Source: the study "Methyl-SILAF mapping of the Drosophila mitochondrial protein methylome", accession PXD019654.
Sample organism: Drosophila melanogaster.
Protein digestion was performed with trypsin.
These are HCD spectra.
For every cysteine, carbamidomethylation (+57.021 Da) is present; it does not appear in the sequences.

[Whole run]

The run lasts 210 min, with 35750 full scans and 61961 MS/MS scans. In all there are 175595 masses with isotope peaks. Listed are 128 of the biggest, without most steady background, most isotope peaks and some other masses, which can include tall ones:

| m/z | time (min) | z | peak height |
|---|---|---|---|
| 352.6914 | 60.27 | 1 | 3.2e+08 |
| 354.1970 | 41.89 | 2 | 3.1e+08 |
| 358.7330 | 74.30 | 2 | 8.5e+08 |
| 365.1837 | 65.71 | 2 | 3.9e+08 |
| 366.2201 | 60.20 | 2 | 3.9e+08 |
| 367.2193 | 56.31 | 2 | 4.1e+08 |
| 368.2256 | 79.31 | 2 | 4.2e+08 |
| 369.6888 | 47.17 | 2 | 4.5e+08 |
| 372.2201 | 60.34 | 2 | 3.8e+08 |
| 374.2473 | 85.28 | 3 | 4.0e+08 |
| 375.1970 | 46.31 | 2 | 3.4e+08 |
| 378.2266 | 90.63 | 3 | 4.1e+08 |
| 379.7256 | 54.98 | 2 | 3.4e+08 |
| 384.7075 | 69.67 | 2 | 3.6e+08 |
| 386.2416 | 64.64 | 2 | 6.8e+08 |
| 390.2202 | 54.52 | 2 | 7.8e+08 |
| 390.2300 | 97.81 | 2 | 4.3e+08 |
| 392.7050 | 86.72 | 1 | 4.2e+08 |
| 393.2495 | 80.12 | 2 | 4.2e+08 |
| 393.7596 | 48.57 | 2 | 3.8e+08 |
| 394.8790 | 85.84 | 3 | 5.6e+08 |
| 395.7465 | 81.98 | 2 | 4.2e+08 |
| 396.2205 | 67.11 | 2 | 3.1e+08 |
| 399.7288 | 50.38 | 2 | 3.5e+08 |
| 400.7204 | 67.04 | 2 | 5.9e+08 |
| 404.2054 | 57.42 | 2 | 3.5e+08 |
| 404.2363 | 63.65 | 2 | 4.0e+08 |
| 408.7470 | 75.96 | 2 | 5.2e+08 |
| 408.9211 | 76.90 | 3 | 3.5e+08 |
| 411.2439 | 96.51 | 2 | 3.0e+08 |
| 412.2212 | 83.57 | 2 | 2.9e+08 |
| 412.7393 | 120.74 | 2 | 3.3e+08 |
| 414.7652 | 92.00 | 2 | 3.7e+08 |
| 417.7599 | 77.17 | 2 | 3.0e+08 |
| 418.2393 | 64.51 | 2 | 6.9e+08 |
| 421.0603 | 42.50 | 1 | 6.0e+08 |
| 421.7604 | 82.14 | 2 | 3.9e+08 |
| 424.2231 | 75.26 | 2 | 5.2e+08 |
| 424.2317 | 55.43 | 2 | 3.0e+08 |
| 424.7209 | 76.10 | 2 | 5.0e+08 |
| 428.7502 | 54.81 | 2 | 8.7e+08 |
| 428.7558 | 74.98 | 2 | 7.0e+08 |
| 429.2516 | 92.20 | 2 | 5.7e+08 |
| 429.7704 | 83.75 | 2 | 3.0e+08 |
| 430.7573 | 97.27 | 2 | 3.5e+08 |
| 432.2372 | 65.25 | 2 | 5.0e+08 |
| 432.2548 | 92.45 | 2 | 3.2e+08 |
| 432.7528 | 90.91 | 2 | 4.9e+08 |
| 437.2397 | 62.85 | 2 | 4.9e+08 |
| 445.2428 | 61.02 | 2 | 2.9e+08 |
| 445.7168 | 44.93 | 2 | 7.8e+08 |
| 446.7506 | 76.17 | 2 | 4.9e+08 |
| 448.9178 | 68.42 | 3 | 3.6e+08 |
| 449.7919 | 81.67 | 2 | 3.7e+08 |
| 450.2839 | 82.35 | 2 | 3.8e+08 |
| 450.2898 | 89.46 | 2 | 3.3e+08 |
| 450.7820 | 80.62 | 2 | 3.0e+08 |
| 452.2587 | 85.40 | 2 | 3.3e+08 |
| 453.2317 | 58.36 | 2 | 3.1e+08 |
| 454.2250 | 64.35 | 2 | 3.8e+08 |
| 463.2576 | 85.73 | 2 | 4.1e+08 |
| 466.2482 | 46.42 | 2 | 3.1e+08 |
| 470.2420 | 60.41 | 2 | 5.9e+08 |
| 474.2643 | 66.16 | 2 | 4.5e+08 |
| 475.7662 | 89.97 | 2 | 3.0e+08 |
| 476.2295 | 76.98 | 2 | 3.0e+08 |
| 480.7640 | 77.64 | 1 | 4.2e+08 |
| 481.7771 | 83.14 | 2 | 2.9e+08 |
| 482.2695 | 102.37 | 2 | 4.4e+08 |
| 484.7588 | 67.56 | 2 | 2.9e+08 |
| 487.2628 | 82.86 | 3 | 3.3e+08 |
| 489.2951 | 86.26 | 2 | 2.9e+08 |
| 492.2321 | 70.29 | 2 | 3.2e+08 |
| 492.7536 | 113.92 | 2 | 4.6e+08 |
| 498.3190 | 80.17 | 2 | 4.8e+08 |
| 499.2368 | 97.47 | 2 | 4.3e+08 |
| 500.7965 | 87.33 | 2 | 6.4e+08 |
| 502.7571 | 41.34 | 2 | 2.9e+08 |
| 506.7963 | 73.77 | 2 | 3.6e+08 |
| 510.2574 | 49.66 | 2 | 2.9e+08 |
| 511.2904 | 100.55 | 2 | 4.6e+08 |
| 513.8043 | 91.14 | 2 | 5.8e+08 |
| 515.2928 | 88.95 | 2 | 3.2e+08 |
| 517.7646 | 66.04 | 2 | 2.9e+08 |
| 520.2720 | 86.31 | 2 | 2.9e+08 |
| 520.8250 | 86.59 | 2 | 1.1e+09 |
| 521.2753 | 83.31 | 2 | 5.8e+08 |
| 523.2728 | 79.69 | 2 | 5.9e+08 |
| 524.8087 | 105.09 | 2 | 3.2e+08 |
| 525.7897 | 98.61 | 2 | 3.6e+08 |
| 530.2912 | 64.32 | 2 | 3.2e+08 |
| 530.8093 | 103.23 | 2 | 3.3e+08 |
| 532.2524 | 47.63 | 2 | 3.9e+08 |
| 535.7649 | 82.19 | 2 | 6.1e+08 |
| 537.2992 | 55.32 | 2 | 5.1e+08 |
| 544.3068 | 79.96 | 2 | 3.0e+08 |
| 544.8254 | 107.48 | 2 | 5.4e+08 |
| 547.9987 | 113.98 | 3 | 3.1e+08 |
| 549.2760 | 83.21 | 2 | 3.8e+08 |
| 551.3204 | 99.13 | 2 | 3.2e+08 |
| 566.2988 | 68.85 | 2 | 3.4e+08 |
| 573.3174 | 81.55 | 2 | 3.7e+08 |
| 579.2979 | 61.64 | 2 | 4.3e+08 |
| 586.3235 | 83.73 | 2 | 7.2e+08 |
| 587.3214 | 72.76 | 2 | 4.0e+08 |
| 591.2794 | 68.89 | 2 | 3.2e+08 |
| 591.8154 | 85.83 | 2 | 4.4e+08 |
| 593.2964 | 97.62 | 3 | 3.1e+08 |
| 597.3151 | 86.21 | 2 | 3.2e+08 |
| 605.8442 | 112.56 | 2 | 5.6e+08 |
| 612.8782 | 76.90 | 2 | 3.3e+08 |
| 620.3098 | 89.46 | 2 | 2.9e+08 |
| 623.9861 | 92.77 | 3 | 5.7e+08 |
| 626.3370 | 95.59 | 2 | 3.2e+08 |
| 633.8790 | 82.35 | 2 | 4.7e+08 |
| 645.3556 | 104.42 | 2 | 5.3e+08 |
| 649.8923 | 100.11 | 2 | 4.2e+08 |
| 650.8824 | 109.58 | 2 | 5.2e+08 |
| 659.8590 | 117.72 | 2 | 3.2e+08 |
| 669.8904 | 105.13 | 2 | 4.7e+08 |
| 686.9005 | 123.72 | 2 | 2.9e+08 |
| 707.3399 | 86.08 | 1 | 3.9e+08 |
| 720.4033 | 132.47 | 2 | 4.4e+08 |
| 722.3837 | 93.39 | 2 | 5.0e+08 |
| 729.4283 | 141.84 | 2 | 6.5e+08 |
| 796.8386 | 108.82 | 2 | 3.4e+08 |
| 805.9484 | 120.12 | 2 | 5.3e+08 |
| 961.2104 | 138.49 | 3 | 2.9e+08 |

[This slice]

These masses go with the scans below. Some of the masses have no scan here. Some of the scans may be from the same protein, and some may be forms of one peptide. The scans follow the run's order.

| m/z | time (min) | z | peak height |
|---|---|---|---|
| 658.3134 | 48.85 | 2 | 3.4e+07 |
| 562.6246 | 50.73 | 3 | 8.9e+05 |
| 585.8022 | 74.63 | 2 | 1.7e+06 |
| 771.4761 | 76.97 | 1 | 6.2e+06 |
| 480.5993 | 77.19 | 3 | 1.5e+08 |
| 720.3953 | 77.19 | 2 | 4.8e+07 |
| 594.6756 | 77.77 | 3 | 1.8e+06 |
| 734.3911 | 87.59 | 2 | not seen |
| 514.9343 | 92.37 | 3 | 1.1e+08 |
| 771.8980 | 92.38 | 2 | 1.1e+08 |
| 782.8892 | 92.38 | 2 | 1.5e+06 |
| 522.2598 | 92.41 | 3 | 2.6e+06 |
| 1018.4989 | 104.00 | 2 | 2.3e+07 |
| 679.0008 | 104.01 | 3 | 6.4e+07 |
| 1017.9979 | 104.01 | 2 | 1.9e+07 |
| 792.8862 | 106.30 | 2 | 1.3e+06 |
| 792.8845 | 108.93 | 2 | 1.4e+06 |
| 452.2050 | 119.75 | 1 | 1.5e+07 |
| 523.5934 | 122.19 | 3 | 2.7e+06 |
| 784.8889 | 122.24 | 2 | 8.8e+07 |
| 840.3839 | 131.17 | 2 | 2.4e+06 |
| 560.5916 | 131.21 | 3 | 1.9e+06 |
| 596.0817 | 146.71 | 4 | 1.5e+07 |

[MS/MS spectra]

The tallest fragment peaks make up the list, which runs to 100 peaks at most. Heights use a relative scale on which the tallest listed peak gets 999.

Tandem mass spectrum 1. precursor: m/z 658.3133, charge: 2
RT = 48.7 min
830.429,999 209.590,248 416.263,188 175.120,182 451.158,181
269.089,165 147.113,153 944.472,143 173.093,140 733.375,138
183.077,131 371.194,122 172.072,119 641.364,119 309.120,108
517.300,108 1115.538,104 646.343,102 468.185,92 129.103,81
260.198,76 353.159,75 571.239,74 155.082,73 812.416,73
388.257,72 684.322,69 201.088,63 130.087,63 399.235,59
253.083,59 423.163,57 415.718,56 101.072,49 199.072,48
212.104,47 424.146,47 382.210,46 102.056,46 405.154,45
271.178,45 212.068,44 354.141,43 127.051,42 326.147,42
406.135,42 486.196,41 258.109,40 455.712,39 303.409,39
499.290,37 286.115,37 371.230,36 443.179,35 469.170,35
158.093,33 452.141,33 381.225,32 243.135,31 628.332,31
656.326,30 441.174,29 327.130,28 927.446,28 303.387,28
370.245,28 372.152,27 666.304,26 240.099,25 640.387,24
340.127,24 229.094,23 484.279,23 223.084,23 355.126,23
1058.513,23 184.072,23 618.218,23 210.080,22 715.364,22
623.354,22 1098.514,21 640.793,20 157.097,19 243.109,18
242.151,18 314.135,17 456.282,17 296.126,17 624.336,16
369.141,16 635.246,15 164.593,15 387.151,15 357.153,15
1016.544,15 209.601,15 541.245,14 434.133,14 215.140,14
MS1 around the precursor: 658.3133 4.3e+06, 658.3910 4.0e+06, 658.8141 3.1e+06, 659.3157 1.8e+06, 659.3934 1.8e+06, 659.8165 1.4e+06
Peak identities:
y1	147.113
y2	260.198
y3	388.257
y4	517.300
y5	646.343
y6	733.375
y7	830.429
y7 2+	415.718
y8	944.472
y9	1058.513
y10	1115.538
b2	201.088
b3	258.109
b4	372.152
b5	486.196
y1-H2O	129.103
y1-NH3	130.087
y3-H2O	370.245
y3-NH3	371.230
y4-H2O	499.290
y5-H2O	628.332
y6-H2O	715.364
y7-H2O	812.416
y8-NH3	927.446
y10-NH3	1098.514
b2-H2O	183.077
b3-H2O	240.099
b4-H2O	354.141
b4-NH3	355.126
b5-H2O	468.185
b5-NH3	469.170
a1	102.056
a2	173.093
int(GN)	172.072
int(NP)	212.104
int(NN)	229.094
int(QL)	242.151
int(AGN)	243.109
int(GNN)	286.115
int(PSE-H2O)	296.126
int(PSE)	314.135
int(NNP)	326.147
int(AGNN)	357.153
int(EEQ-H2O)	369.141
int(EQL)	371.194
int(EEQ)	387.151
int(PSEE)	443.179
int(PSEEQ)	571.239
int(PSEEQL)	684.322
Imm-Q	101.072
Proposed sequence: EAGNNPSEEQLK
Confidence: 0.99

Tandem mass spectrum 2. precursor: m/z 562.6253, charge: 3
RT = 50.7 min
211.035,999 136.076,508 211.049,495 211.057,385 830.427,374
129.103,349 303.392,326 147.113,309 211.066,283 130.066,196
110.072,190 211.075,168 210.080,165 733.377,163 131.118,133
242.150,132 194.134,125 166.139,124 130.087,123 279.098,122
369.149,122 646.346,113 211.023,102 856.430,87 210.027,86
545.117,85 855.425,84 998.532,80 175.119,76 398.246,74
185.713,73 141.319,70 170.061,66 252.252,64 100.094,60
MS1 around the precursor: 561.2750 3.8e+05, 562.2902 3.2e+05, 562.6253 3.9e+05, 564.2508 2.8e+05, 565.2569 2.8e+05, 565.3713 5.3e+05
Peak identities:
y1	147.113
y5	646.346
y6	733.377
y7	830.427
b2	242.150
b8	855.425
y1-H2O	129.103
y1-NH3	130.087
b8 13C	856.430
Proposed sequence: LQKEAGNNPSEEQLK with an M+1 precursor
Confidence: 0.90

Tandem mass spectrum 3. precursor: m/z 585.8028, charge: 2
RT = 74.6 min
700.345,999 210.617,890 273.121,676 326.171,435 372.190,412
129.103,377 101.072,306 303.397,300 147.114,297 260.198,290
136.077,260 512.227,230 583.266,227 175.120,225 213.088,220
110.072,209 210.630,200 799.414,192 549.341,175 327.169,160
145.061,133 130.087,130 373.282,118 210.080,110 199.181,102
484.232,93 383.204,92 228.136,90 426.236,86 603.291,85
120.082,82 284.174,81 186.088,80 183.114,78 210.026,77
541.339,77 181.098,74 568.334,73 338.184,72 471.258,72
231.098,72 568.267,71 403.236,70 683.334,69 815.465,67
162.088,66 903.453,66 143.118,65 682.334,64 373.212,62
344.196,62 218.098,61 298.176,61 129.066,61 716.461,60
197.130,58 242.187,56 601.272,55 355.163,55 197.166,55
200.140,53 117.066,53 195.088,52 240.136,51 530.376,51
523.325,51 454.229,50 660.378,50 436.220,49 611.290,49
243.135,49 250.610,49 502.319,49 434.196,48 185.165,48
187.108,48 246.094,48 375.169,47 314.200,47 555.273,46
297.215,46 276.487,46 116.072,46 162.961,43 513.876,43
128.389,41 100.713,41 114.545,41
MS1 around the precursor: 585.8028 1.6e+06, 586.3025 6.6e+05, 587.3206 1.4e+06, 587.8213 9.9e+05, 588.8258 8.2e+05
Peak identities:
y4	383.204
y6	603.291
y7	700.345
y8	799.414
b2	145.061
b3	273.121
b4	372.190
b5	471.258
b4-NH3	355.163
b5-NH3	454.229
a2	117.066
a4	344.196
int(PGYG)	375.169
int(PGYGH)	512.227
int(PGYGHA)	583.266
Imm-Q	101.072
Imm-H	110.072
Imm-Y	136.077
Proposed sequence: SGQVVPGYGHAV
Confidence: 0.99

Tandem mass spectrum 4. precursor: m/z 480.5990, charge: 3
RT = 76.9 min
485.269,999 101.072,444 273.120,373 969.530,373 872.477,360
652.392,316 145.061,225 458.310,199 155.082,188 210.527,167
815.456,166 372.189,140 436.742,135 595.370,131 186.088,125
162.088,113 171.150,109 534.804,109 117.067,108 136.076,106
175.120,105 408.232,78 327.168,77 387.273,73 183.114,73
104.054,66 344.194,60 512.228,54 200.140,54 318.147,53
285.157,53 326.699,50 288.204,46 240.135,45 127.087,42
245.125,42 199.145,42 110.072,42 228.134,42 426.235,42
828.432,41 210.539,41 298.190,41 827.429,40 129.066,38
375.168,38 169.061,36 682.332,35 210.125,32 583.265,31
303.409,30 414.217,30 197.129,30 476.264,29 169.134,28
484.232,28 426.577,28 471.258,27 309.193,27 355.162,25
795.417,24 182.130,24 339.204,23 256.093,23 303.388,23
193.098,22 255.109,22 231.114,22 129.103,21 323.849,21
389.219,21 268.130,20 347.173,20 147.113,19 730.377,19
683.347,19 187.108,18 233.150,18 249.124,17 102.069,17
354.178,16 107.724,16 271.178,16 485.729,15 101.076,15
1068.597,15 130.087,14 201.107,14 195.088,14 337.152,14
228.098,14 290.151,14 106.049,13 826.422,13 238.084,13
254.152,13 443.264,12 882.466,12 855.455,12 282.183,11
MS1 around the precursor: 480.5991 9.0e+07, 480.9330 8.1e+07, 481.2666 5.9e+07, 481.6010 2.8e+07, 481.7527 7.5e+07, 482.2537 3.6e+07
Against scan 3, this peptide measures about 269.18 Da heavier. The peaks in common include scan 3's b2, b3, b4 and b5. Moved by the same mass: that scan's y4 to 652.392 (y6 here), y6 to 872.477 (y8 here), y7 to 969.530 (y9 here), y8 to 1068.597 (y10 here).
Peak identities:
y1	175.120
y2	288.204
y3	387.273
y4	458.310
y5	595.370
y5 2+	298.190
y6	652.392
y6 2+	326.699
y7	815.456
y7 2+	408.232
y8	872.477
y8 2+	436.742
y9	969.530
y9 2+	485.269
y10	1068.597
y10 2+	534.804
b2	145.061
b3	273.120
b4	372.189
b5	471.258
y2-NH3	271.178
y8-NH3	855.455
b3-H2O	255.109
b3-NH3	256.093
b4-H2O	354.178
b4-NH3	355.162
a2	117.067
a3	245.125
a4	344.194
a5	443.264
int(PG-CO)	127.087
int(PG)	155.082
int(VP-CO)	169.134
int(VV-CO)	171.150
int(GQ)	186.088
int(GH)	195.088
int(VP)	197.129
int(VV)	199.145
int(QV-CO)	200.140
int(QV)	228.134
int(VPG)	254.152
int(GQV)	285.157
int(PGY)	318.147
int(PGYG)	375.168
int(PGYGH)	512.228
int(PGYGHA)	583.265
Imm-Q	101.072
Imm-H	110.072
Imm-Y	136.076
Proposed sequence: SGQVVPGYGHAVLR
Confidence: 0.99

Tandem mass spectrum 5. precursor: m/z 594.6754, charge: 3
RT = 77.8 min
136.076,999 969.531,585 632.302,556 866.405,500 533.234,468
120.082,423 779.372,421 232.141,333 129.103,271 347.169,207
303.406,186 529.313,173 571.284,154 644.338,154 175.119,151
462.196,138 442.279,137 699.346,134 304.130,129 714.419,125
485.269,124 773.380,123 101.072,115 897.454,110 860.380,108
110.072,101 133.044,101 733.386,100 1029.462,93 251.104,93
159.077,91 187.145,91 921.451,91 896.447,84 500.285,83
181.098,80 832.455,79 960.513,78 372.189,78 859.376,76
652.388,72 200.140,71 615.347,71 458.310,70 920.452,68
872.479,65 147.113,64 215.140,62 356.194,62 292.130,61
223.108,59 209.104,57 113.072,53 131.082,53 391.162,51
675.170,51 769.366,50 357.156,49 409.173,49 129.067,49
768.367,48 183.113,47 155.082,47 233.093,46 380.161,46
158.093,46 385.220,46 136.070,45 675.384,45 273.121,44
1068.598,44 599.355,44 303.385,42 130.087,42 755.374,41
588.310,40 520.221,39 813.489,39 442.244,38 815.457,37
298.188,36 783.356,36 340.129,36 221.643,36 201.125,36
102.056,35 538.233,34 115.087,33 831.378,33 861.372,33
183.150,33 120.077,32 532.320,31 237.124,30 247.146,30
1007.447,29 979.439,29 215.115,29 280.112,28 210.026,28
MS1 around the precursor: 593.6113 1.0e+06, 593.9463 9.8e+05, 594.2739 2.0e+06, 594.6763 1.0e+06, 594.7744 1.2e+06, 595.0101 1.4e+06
Compared with scan 4, the neutral mass is about 342.23 Da heavier. The peaks in common include that scan's y4, y5 2+, y6, y7, y8, y9, y9 2+ and y10. Moved by the same mass: scan 4's b3 to 615.347 (b6 here), b4 to 714.419 (b7 here), b5 to 813.489 (b8 here).
Peak identities:
y1	175.119
y4	458.310
y5 2+	298.188
y6	652.388
y7	815.457
y8	872.479
y9	969.531
y9 2+	485.269
y10	1068.598
b2	215.140
b6	615.347
b7	714.419
b8	813.489
y1-NH3	158.093
a2	187.145
int(SGQ)	273.121
int(SGQV)	372.189
Imm-Q	101.072
Imm-H	110.072
Imm-Y	136.076
Proposed sequence: TLKSGQVVPGYGHAVLR
Confidence: 0.99
Probable second peptide in the scan: RVEGEQCFEDSPIGR (3+, m/z 593.61): y2 232.141, b3 385.220, b4 442.244, y4 442.279, y5 529.313, b5 571.284, y6 644.338, b6 699.346, y7 773.380, b7 859.376, y8 920.452

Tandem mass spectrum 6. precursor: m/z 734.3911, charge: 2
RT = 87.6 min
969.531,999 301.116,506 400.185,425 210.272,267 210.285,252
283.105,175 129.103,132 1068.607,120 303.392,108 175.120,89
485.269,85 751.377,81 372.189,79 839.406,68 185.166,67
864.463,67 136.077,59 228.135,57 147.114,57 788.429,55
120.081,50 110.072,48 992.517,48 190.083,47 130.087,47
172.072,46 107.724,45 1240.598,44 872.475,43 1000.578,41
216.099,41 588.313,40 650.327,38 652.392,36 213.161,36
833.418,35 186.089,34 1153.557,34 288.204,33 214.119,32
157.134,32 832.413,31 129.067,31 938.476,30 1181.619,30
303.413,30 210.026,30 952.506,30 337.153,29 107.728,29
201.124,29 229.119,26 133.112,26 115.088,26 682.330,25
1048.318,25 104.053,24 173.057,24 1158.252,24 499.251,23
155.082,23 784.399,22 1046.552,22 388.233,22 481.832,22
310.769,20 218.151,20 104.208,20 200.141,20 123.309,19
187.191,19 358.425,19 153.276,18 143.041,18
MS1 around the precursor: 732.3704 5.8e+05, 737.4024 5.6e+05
Relative to scan 4, this peptide measures about 27.99 Da heavier. Shared peaks include that scan's y1, y2, y6, y8, y9, y9 2+ and y10. Shifted by that mass: that scan's b2 to 173.057, b3 to 301.116, b4 to 400.185, b5 to 499.251.
Peak identities:
y1	175.120
y2	288.204
y6	652.392
y8	872.475
y9	969.531
y9 2+	485.269
y10	1068.607
b2	173.057
b3	301.116
b4	400.185
b5	499.251
y9-NH3	952.506
b3-H2O	283.105
a4	372.189
int(PG)	155.082
int(VL-CO)	185.166
int(GQ)	186.089
int(QV-CO)	200.141
int(VL)	213.161
int(QV)	228.135
Imm-H	110.072
Imm-Y	136.077
Proposed sequence: [Formyl]-SGQVVPGYGHAVLR
Confidence: 0.80
Could also be: S[Formyl]GQVVPGYGHAVLR [0.05]
The doubt is over which residue is modified.

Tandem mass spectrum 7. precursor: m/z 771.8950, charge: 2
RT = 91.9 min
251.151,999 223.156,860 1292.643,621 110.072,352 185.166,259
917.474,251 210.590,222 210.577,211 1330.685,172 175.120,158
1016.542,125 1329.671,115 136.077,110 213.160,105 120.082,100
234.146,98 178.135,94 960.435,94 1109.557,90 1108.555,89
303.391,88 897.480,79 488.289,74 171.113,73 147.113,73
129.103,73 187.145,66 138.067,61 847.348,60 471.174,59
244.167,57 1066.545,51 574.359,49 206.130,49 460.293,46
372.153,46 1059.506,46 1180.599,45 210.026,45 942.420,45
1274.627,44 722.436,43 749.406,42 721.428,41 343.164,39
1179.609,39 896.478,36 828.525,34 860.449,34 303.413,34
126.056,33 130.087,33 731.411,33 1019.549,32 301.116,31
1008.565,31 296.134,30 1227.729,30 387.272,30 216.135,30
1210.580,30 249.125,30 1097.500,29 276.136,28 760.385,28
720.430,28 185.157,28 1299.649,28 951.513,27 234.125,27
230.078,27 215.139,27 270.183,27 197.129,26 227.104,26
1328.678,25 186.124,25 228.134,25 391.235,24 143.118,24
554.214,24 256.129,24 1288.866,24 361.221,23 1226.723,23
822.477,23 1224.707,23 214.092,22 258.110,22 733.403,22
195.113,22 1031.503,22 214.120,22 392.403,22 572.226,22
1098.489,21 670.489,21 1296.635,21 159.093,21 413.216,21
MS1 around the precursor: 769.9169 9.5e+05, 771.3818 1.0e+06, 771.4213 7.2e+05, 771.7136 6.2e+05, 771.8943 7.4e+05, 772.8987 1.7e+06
Peak identities:
y1	147.113
y2	234.146
y5	574.359
y6	721.428
y6 2+	361.221
y7	822.477
y8	951.513
y9	1066.545
y11	1292.643
b2	251.151
b9	1097.500
b10	1210.580
y1-H2O	129.103
y1-NH3	130.087
y2-H2O	216.135
y11-H2O	1274.627
a2	223.156
int(LV-CO)	185.166
int(LV)	213.160
int(PE)	227.104
int(TF)	249.125
int(FQ)	276.136
int(PEDE)	471.174
int(FQLV)	488.289
int(PEDET)	572.226
Imm-H	110.072
Imm-F	120.082
Proposed sequence: HLPEDETFQLVSK
Confidence: 0.99

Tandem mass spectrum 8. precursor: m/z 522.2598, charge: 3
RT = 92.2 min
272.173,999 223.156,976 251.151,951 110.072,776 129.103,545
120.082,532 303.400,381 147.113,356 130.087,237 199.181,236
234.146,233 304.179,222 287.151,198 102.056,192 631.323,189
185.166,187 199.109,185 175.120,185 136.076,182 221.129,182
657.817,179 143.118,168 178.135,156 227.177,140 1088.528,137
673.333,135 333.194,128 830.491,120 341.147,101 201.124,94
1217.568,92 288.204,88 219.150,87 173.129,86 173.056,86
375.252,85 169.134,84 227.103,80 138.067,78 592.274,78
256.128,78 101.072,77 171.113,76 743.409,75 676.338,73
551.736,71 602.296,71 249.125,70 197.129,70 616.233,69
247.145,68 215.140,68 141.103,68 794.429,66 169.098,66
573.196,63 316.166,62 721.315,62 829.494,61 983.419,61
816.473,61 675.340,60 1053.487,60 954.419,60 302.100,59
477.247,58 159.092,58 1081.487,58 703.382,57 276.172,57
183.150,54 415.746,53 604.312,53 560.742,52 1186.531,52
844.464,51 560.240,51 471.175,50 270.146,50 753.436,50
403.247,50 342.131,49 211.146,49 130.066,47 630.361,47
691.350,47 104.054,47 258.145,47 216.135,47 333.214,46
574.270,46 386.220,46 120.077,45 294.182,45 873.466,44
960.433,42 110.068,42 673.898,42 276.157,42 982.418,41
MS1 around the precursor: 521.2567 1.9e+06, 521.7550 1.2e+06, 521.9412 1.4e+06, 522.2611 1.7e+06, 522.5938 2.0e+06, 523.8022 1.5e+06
Peak identities: none
Proposed sequence: none found

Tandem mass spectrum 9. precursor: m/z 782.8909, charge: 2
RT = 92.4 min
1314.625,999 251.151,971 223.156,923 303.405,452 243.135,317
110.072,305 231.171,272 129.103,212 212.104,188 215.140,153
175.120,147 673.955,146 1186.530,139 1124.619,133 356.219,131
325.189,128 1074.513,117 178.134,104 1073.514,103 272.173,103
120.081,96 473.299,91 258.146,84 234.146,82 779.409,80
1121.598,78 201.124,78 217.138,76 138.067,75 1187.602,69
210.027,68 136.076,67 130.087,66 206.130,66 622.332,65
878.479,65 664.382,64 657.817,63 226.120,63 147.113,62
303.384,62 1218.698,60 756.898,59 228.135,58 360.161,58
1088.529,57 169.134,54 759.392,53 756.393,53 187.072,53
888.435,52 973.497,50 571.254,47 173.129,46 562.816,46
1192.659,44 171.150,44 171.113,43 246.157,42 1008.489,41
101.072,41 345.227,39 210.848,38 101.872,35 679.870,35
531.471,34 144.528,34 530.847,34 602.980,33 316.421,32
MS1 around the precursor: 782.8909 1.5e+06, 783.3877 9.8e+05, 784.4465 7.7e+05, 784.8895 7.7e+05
Peak identities:
y1	147.113
y2	234.146
y8	973.497
y9	1088.529
y11	1314.625
y11 2+	657.817
b2	251.151
y1-H2O	129.103
y1-NH3	130.087
a2	223.156
Imm-Q	101.072
Imm-H	110.072
Imm-F	120.081
Proposed sequence: HLPEDETFQLVSK with a sodium ion in place of a proton (+21.982 Da); the site is not settled
Confidence: 0.40

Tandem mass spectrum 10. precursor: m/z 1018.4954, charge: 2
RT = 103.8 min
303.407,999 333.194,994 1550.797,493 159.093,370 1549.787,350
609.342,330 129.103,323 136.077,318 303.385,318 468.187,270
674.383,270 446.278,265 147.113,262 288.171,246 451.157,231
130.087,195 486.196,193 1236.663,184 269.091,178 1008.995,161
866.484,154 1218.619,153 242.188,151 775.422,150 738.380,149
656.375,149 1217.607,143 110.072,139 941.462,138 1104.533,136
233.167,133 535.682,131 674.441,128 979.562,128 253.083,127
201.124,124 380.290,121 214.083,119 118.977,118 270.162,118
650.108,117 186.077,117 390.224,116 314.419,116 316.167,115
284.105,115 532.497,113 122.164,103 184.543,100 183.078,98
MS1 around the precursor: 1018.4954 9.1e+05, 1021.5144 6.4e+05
Peak identities:
y1	147.113
y2	333.194
y3	446.278
y4	609.342
y5	738.380
y6	866.484
y7	979.562
y9	1236.663
y12	1549.787
b5	486.196
y1-H2O	129.103
y1-NH3	130.087
y2-NH3	316.167
b2-H2O	183.078
b5-H2O	468.187
prec-H2O 2+	1008.995
int(LK)	242.188
Imm-Y	136.077
Imm-W	159.093
y12 13C	1550.797
Proposed sequence: EAGNNPSEEQLKEYIWK with an M+1 precursor
Confidence: 0.99

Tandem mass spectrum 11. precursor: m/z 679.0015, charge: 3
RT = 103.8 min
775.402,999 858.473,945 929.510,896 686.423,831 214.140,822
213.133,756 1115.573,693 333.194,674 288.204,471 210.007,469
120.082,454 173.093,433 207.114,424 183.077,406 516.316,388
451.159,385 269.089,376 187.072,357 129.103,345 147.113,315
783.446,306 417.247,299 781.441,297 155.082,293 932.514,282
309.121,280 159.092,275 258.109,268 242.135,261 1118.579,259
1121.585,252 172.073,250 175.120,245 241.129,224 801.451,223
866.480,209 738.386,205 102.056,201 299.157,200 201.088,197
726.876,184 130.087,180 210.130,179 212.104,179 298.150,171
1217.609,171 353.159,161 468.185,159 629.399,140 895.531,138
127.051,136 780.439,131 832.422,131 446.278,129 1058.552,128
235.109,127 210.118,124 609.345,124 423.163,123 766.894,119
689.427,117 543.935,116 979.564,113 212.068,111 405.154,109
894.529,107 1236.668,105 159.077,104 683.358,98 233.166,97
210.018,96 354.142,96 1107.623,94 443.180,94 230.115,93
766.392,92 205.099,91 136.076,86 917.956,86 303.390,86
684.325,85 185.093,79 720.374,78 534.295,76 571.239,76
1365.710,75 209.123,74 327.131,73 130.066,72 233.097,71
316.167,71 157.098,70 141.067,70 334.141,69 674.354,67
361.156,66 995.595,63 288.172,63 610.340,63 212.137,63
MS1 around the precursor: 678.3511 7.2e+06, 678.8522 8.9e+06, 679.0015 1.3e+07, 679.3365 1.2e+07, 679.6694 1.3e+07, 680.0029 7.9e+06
Against scan 1, the neutral mass is about 719.37 Da heavier. Shared peaks include that scan's b2, b3 and y1. Shifted by that mass, divided by the ion's charge: scan 1's y2 to 979.564 (y7 here), y3 to 1107.623 (y8 here), y4 to 1236.668 (y9 here), y5 to 1365.710 (y10 here), y7 2+ to 775.402 (y12 2+ here).
Peak identities:
y1	147.113
y2	333.194
y3	446.278
y4	609.345
y5	738.386
y6	866.480
y7	979.564
y8	1107.623
y9	1236.668
y10	1365.710
y10 2+	683.358
y11 2+	726.876
y12 2+	775.402
y13 2+	832.422
y15 2+	917.956
b2	201.088
b3	258.109
y1-H2O	129.103
y1-NH3	130.087
y2-NH3	316.167
y5-H2O	720.374
y10-H2O 2+	674.354
y12-H2O 2+	766.392
y12-NH3 2+	766.894
b2-H2O	183.077
b4-H2O	354.142
b5-H2O	468.185
a1	102.056
a2	173.093
a3	230.115
int(PSEE)	443.180
int(LKEY)	534.295
int(PSEEQ)	571.239
int(PSEEQL)	684.325
Imm-Y	136.076
Imm-W	159.092
Proposed sequence: EAGNNPSEEQLKEYIWK
Confidence: 0.99

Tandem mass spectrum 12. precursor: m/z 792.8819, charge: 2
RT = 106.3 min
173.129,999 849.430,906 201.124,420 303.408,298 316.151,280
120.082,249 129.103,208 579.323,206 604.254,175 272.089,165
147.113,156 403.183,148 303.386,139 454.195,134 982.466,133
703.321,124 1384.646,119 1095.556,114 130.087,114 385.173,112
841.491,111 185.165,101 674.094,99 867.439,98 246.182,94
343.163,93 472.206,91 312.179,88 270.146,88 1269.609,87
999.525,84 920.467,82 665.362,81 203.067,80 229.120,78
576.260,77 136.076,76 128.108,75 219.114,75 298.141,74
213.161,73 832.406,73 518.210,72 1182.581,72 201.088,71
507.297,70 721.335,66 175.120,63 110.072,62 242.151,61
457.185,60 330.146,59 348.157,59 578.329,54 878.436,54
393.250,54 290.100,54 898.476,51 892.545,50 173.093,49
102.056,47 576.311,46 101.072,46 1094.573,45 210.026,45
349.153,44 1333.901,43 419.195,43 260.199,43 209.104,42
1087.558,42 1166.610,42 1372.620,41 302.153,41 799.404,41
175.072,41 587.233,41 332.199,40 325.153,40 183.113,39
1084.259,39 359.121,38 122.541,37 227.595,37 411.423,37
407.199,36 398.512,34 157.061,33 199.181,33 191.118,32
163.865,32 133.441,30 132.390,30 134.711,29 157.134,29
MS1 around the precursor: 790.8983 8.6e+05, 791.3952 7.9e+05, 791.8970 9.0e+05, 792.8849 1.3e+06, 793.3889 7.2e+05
Peak identities:
y1	147.113
y2	246.182
y3	393.250
y4	507.297
y5	578.329
y6	665.362
y7	867.439
y8	982.466
y9	1095.556
y10	1182.581
y11	1269.609
y12	1384.646
b2	201.124
b3	316.151
b4	403.183
y1-H2O	129.103
y1-NH3	130.087
y7-H2O	849.430
b2-H2O	183.113
b3-H2O	298.141
b4-H2O	385.173
b5-H2O	472.206
a2	173.129
int(SS-H2O)	157.061
int(SS)	175.072
int(DS)	203.067
int(ID)	229.120
int(DSS-H2O)	272.089
int(DSS)	290.100
Imm-F	120.082
Proposed sequence: SIDSSLDW[Oxidation]SANFVK
Confidence: 0.90

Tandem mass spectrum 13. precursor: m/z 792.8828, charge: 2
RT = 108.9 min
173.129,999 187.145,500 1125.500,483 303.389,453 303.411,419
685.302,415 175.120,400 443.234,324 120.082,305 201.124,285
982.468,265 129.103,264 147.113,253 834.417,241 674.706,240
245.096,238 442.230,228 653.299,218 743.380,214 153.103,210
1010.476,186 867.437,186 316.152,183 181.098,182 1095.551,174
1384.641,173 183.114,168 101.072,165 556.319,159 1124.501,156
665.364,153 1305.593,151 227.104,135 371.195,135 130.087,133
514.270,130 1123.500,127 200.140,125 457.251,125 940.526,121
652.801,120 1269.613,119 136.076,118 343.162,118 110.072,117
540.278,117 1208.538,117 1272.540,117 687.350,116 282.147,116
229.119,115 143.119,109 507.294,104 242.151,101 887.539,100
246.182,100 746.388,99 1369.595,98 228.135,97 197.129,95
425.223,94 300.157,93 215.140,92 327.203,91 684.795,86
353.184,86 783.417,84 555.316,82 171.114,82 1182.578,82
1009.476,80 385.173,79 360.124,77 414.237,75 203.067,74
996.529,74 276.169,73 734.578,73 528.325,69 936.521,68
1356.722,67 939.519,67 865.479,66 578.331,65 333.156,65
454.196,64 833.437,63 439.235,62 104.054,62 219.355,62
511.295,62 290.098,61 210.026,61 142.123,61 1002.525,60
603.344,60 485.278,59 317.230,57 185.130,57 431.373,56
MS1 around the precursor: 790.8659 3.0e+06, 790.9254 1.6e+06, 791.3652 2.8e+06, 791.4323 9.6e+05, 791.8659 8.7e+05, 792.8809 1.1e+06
Same precursor as scan 12, but 3 min later. Shared peaks include scan 12's y5, y6, y7, y8, y9, y10, y11 and y12.
Peak identities:
y1	147.113
y2	246.182
y4	507.294
y5	578.331
y6	665.364
y7	867.437
y8	982.468
y9	1095.551
y10	1182.578
y11	1269.613
y12	1384.641
b2	201.124
b3	316.152
y1-H2O	129.103
y1-NH3	130.087
b2-H2O	183.114
b4-H2O	385.173
a2	173.129
int(DSS)	290.098
int(ANF)	333.156
Imm-F	120.082
Proposed sequence: SIDSSLDW[Oxidation]SANFVK
Confidence: 0.90

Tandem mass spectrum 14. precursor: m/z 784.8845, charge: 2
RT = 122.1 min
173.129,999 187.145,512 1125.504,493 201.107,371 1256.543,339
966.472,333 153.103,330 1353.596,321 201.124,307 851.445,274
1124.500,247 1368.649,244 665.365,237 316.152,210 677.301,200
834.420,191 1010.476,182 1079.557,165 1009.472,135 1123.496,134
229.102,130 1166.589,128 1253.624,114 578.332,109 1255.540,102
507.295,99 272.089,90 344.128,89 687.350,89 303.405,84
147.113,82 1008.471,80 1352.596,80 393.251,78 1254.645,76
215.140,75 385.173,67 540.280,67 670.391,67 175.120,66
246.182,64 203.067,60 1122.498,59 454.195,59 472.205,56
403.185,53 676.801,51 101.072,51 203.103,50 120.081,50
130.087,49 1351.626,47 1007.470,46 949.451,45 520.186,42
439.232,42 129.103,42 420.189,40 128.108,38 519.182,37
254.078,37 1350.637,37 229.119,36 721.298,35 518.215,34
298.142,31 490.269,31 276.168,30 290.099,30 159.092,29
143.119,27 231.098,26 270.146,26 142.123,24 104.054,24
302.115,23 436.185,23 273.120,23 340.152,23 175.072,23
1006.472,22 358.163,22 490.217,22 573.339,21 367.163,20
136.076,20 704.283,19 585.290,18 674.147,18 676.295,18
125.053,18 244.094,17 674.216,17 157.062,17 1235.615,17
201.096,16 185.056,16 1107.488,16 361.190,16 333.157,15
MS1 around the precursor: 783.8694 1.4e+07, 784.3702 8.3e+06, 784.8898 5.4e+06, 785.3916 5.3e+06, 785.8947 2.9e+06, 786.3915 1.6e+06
Against scan 12, the neutral mass is about 15.99 Da lighter. The peaks in common include scan 12's b3, b4, y1, y2, y3, y4, y5 and y6. Moved by the same mass: that scan's y7 to 851.445, y8 to 966.472, y9 to 1079.557, y10 to 1166.589, y11 to 1253.624.
Peak identities:
y1	147.113
y2	246.182
y3	393.251
y4	507.295
y5	578.332
y6	665.365
y7	851.445
y8	966.472
y9	1079.557
y9 2+	540.280
y10	1166.589
y11	1253.624
y12	1368.649
b2	201.124
b3	316.152
b4	403.185
b5	490.217
y1-H2O	129.103
y1-NH3	130.087
y4-NH3	490.269
y7-NH3	834.420
y8-NH3	949.451
y11-H2O	1235.615
y12-H2O	1350.637
y12-NH3	1351.626
b3-H2O	298.142
b4-H2O	385.173
b5-H2O	472.205
b6-H2O	585.290
a2	173.129
int(SS-H2O)	157.062
int(SS)	175.072
int(DS-H2O)	185.056
int(DS)	203.067
int(ID)	229.119
int(DSS-H2O)	272.089
int(SAN)	273.120
int(DSS)	290.099
int(DW)	302.115
int(ANF)	333.157
int(NFV)	361.190
int(SANF)	420.189
Imm-F	120.081
Imm-W	159.092
Proposed sequence: SIDSSLDWSANFVK
Confidence: 0.99

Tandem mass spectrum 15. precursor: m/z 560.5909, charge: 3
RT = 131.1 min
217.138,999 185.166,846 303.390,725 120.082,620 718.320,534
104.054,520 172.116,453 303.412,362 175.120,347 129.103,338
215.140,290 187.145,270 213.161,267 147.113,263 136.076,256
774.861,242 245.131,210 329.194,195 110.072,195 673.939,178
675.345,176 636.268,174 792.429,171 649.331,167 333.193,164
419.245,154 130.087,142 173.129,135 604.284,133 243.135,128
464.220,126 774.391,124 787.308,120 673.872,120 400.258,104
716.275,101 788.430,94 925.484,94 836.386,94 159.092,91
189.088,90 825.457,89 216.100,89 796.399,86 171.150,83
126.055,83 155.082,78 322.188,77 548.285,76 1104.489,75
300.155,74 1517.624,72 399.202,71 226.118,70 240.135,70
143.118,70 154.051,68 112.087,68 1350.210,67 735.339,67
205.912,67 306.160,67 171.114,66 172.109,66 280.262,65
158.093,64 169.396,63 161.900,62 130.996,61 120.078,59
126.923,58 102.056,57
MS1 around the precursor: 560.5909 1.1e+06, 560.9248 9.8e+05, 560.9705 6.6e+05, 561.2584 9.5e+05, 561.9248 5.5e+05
Peak identities:
y1	175.120
y2	306.160
y3	419.245
y4	548.285
y5	649.331
y6	796.399
y12 2+	718.320
y13 2+	774.861
b2	245.131
b6	716.275
b7	787.308
y1-NH3	158.093
a2	217.138
Imm-E	102.056
Imm-M	104.054
Imm-R-NH3	112.087
Imm-F	120.082
Imm-Y	136.076
Proposed sequence: MLGYDNAPFTELMR with a sodium ion in place of a proton (+21.982 Da); the site is not settled
Confidence: 0.90

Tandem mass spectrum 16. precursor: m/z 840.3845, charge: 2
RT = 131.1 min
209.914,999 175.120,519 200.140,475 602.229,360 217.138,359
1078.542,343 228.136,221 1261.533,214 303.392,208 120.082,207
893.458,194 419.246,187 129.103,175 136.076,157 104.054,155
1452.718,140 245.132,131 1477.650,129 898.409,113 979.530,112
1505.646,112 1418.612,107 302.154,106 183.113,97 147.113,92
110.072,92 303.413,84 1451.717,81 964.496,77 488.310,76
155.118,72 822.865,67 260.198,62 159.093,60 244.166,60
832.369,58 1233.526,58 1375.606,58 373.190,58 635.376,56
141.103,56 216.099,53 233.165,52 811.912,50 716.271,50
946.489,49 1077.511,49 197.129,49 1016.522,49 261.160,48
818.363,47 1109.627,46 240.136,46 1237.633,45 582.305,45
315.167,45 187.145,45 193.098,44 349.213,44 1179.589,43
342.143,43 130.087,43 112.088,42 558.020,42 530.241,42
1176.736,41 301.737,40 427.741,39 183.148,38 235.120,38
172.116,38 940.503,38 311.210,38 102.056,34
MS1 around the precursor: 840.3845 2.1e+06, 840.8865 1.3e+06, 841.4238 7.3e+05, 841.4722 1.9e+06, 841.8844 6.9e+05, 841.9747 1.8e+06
Same neutral mass as scan 15, in a different charge state and at about the same time. Shared peaks include that scan's b2, b6, y1 and y3.
Peak identities:
y1	175.120
y3	419.246
y7	893.458
y8	964.496
y9	1078.542
b2	245.132
b3	302.154
b5	602.229
b6	716.271
b11	1261.533
b13	1505.646
y8-H2O	946.489
y12-NH3	1418.612
a2	217.138
a11	1233.526
a13	1477.650
Imm-E	102.056
Imm-M	104.054
Imm-R-NH3	112.088
Imm-F	120.082
Imm-Y	136.076
Proposed sequence: MLGYDNAPFTELMR and a sodium ion in place of a proton (+21.982 Da), position not fixed by the fragments
Confidence: 0.90

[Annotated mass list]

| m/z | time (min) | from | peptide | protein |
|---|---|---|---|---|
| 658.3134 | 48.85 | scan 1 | EAGNNPSEEQLK | Cs1 |
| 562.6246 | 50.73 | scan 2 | LQKEAGNNPSEEQLK with an M+1 precursor | Cs1 |
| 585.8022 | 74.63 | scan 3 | SGQVVPGYGHAV | Cs1 |
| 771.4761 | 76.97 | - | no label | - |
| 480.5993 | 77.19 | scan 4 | SGQVVPGYGHAVLR | Cs1 |
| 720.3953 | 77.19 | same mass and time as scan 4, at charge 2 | SGQVVPGYGHAVLR | Cs1 |
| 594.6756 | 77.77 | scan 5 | TLKSGQVVPGYGHAVLR | Cs1 |
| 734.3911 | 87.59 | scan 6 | [Formyl]-SGQVVPGYGHAVLR (site uncertain) | Cs1 |
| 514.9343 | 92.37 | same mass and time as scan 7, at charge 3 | HLPEDETFQLVSK | Cs1 |
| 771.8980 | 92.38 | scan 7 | HLPEDETFQLVSK | Cs1 |
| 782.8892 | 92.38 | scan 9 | HLPEDETFQLVSK, carrying a sodium ion in place of a proton (+21.982 Da) at an undetermined site (only a guess) | Cs1, if the peptide is right |
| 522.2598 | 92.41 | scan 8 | no label | - |
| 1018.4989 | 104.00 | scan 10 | EAGNNPSEEQLKEYIWK with an M+1 precursor | Cs1 |
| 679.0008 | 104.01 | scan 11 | EAGNNPSEEQLKEYIWK | Cs1 |
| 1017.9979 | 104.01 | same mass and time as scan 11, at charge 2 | EAGNNPSEEQLKEYIWK | Cs1 |
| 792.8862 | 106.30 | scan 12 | SIDSSLDW[Oxidation]SANFVK | Cs1 |
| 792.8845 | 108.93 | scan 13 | SIDSSLDW[Oxidation]SANFVK | Cs1 |
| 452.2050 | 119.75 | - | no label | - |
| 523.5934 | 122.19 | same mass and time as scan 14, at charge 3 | SIDSSLDWSANFVK | Cs1 |
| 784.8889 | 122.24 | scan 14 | SIDSSLDWSANFVK | Cs1 |
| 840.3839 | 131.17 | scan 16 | MLGYDNAPFTELMR + a sodium ion in place of a proton (+21.982 Da) (site open) | Cs1 |
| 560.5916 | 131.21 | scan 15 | MLGYDNAPFTELMR with a sodium ion in place of a proton (+21.982 Da) (unlocalised) | Cs1 |
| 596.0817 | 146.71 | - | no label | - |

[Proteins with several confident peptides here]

- Scans 1, 2, 3, 4, 5, 6, 7, 10, 11, 12, 13, 14, 15 and 16: 9 peptides of Probable citrate synthase, mitochondrial (Cs1, Q9W401). These scans cover residues 230-257, 316-352 and 368-380 of its 464 residues. Scan 9 may belong here too.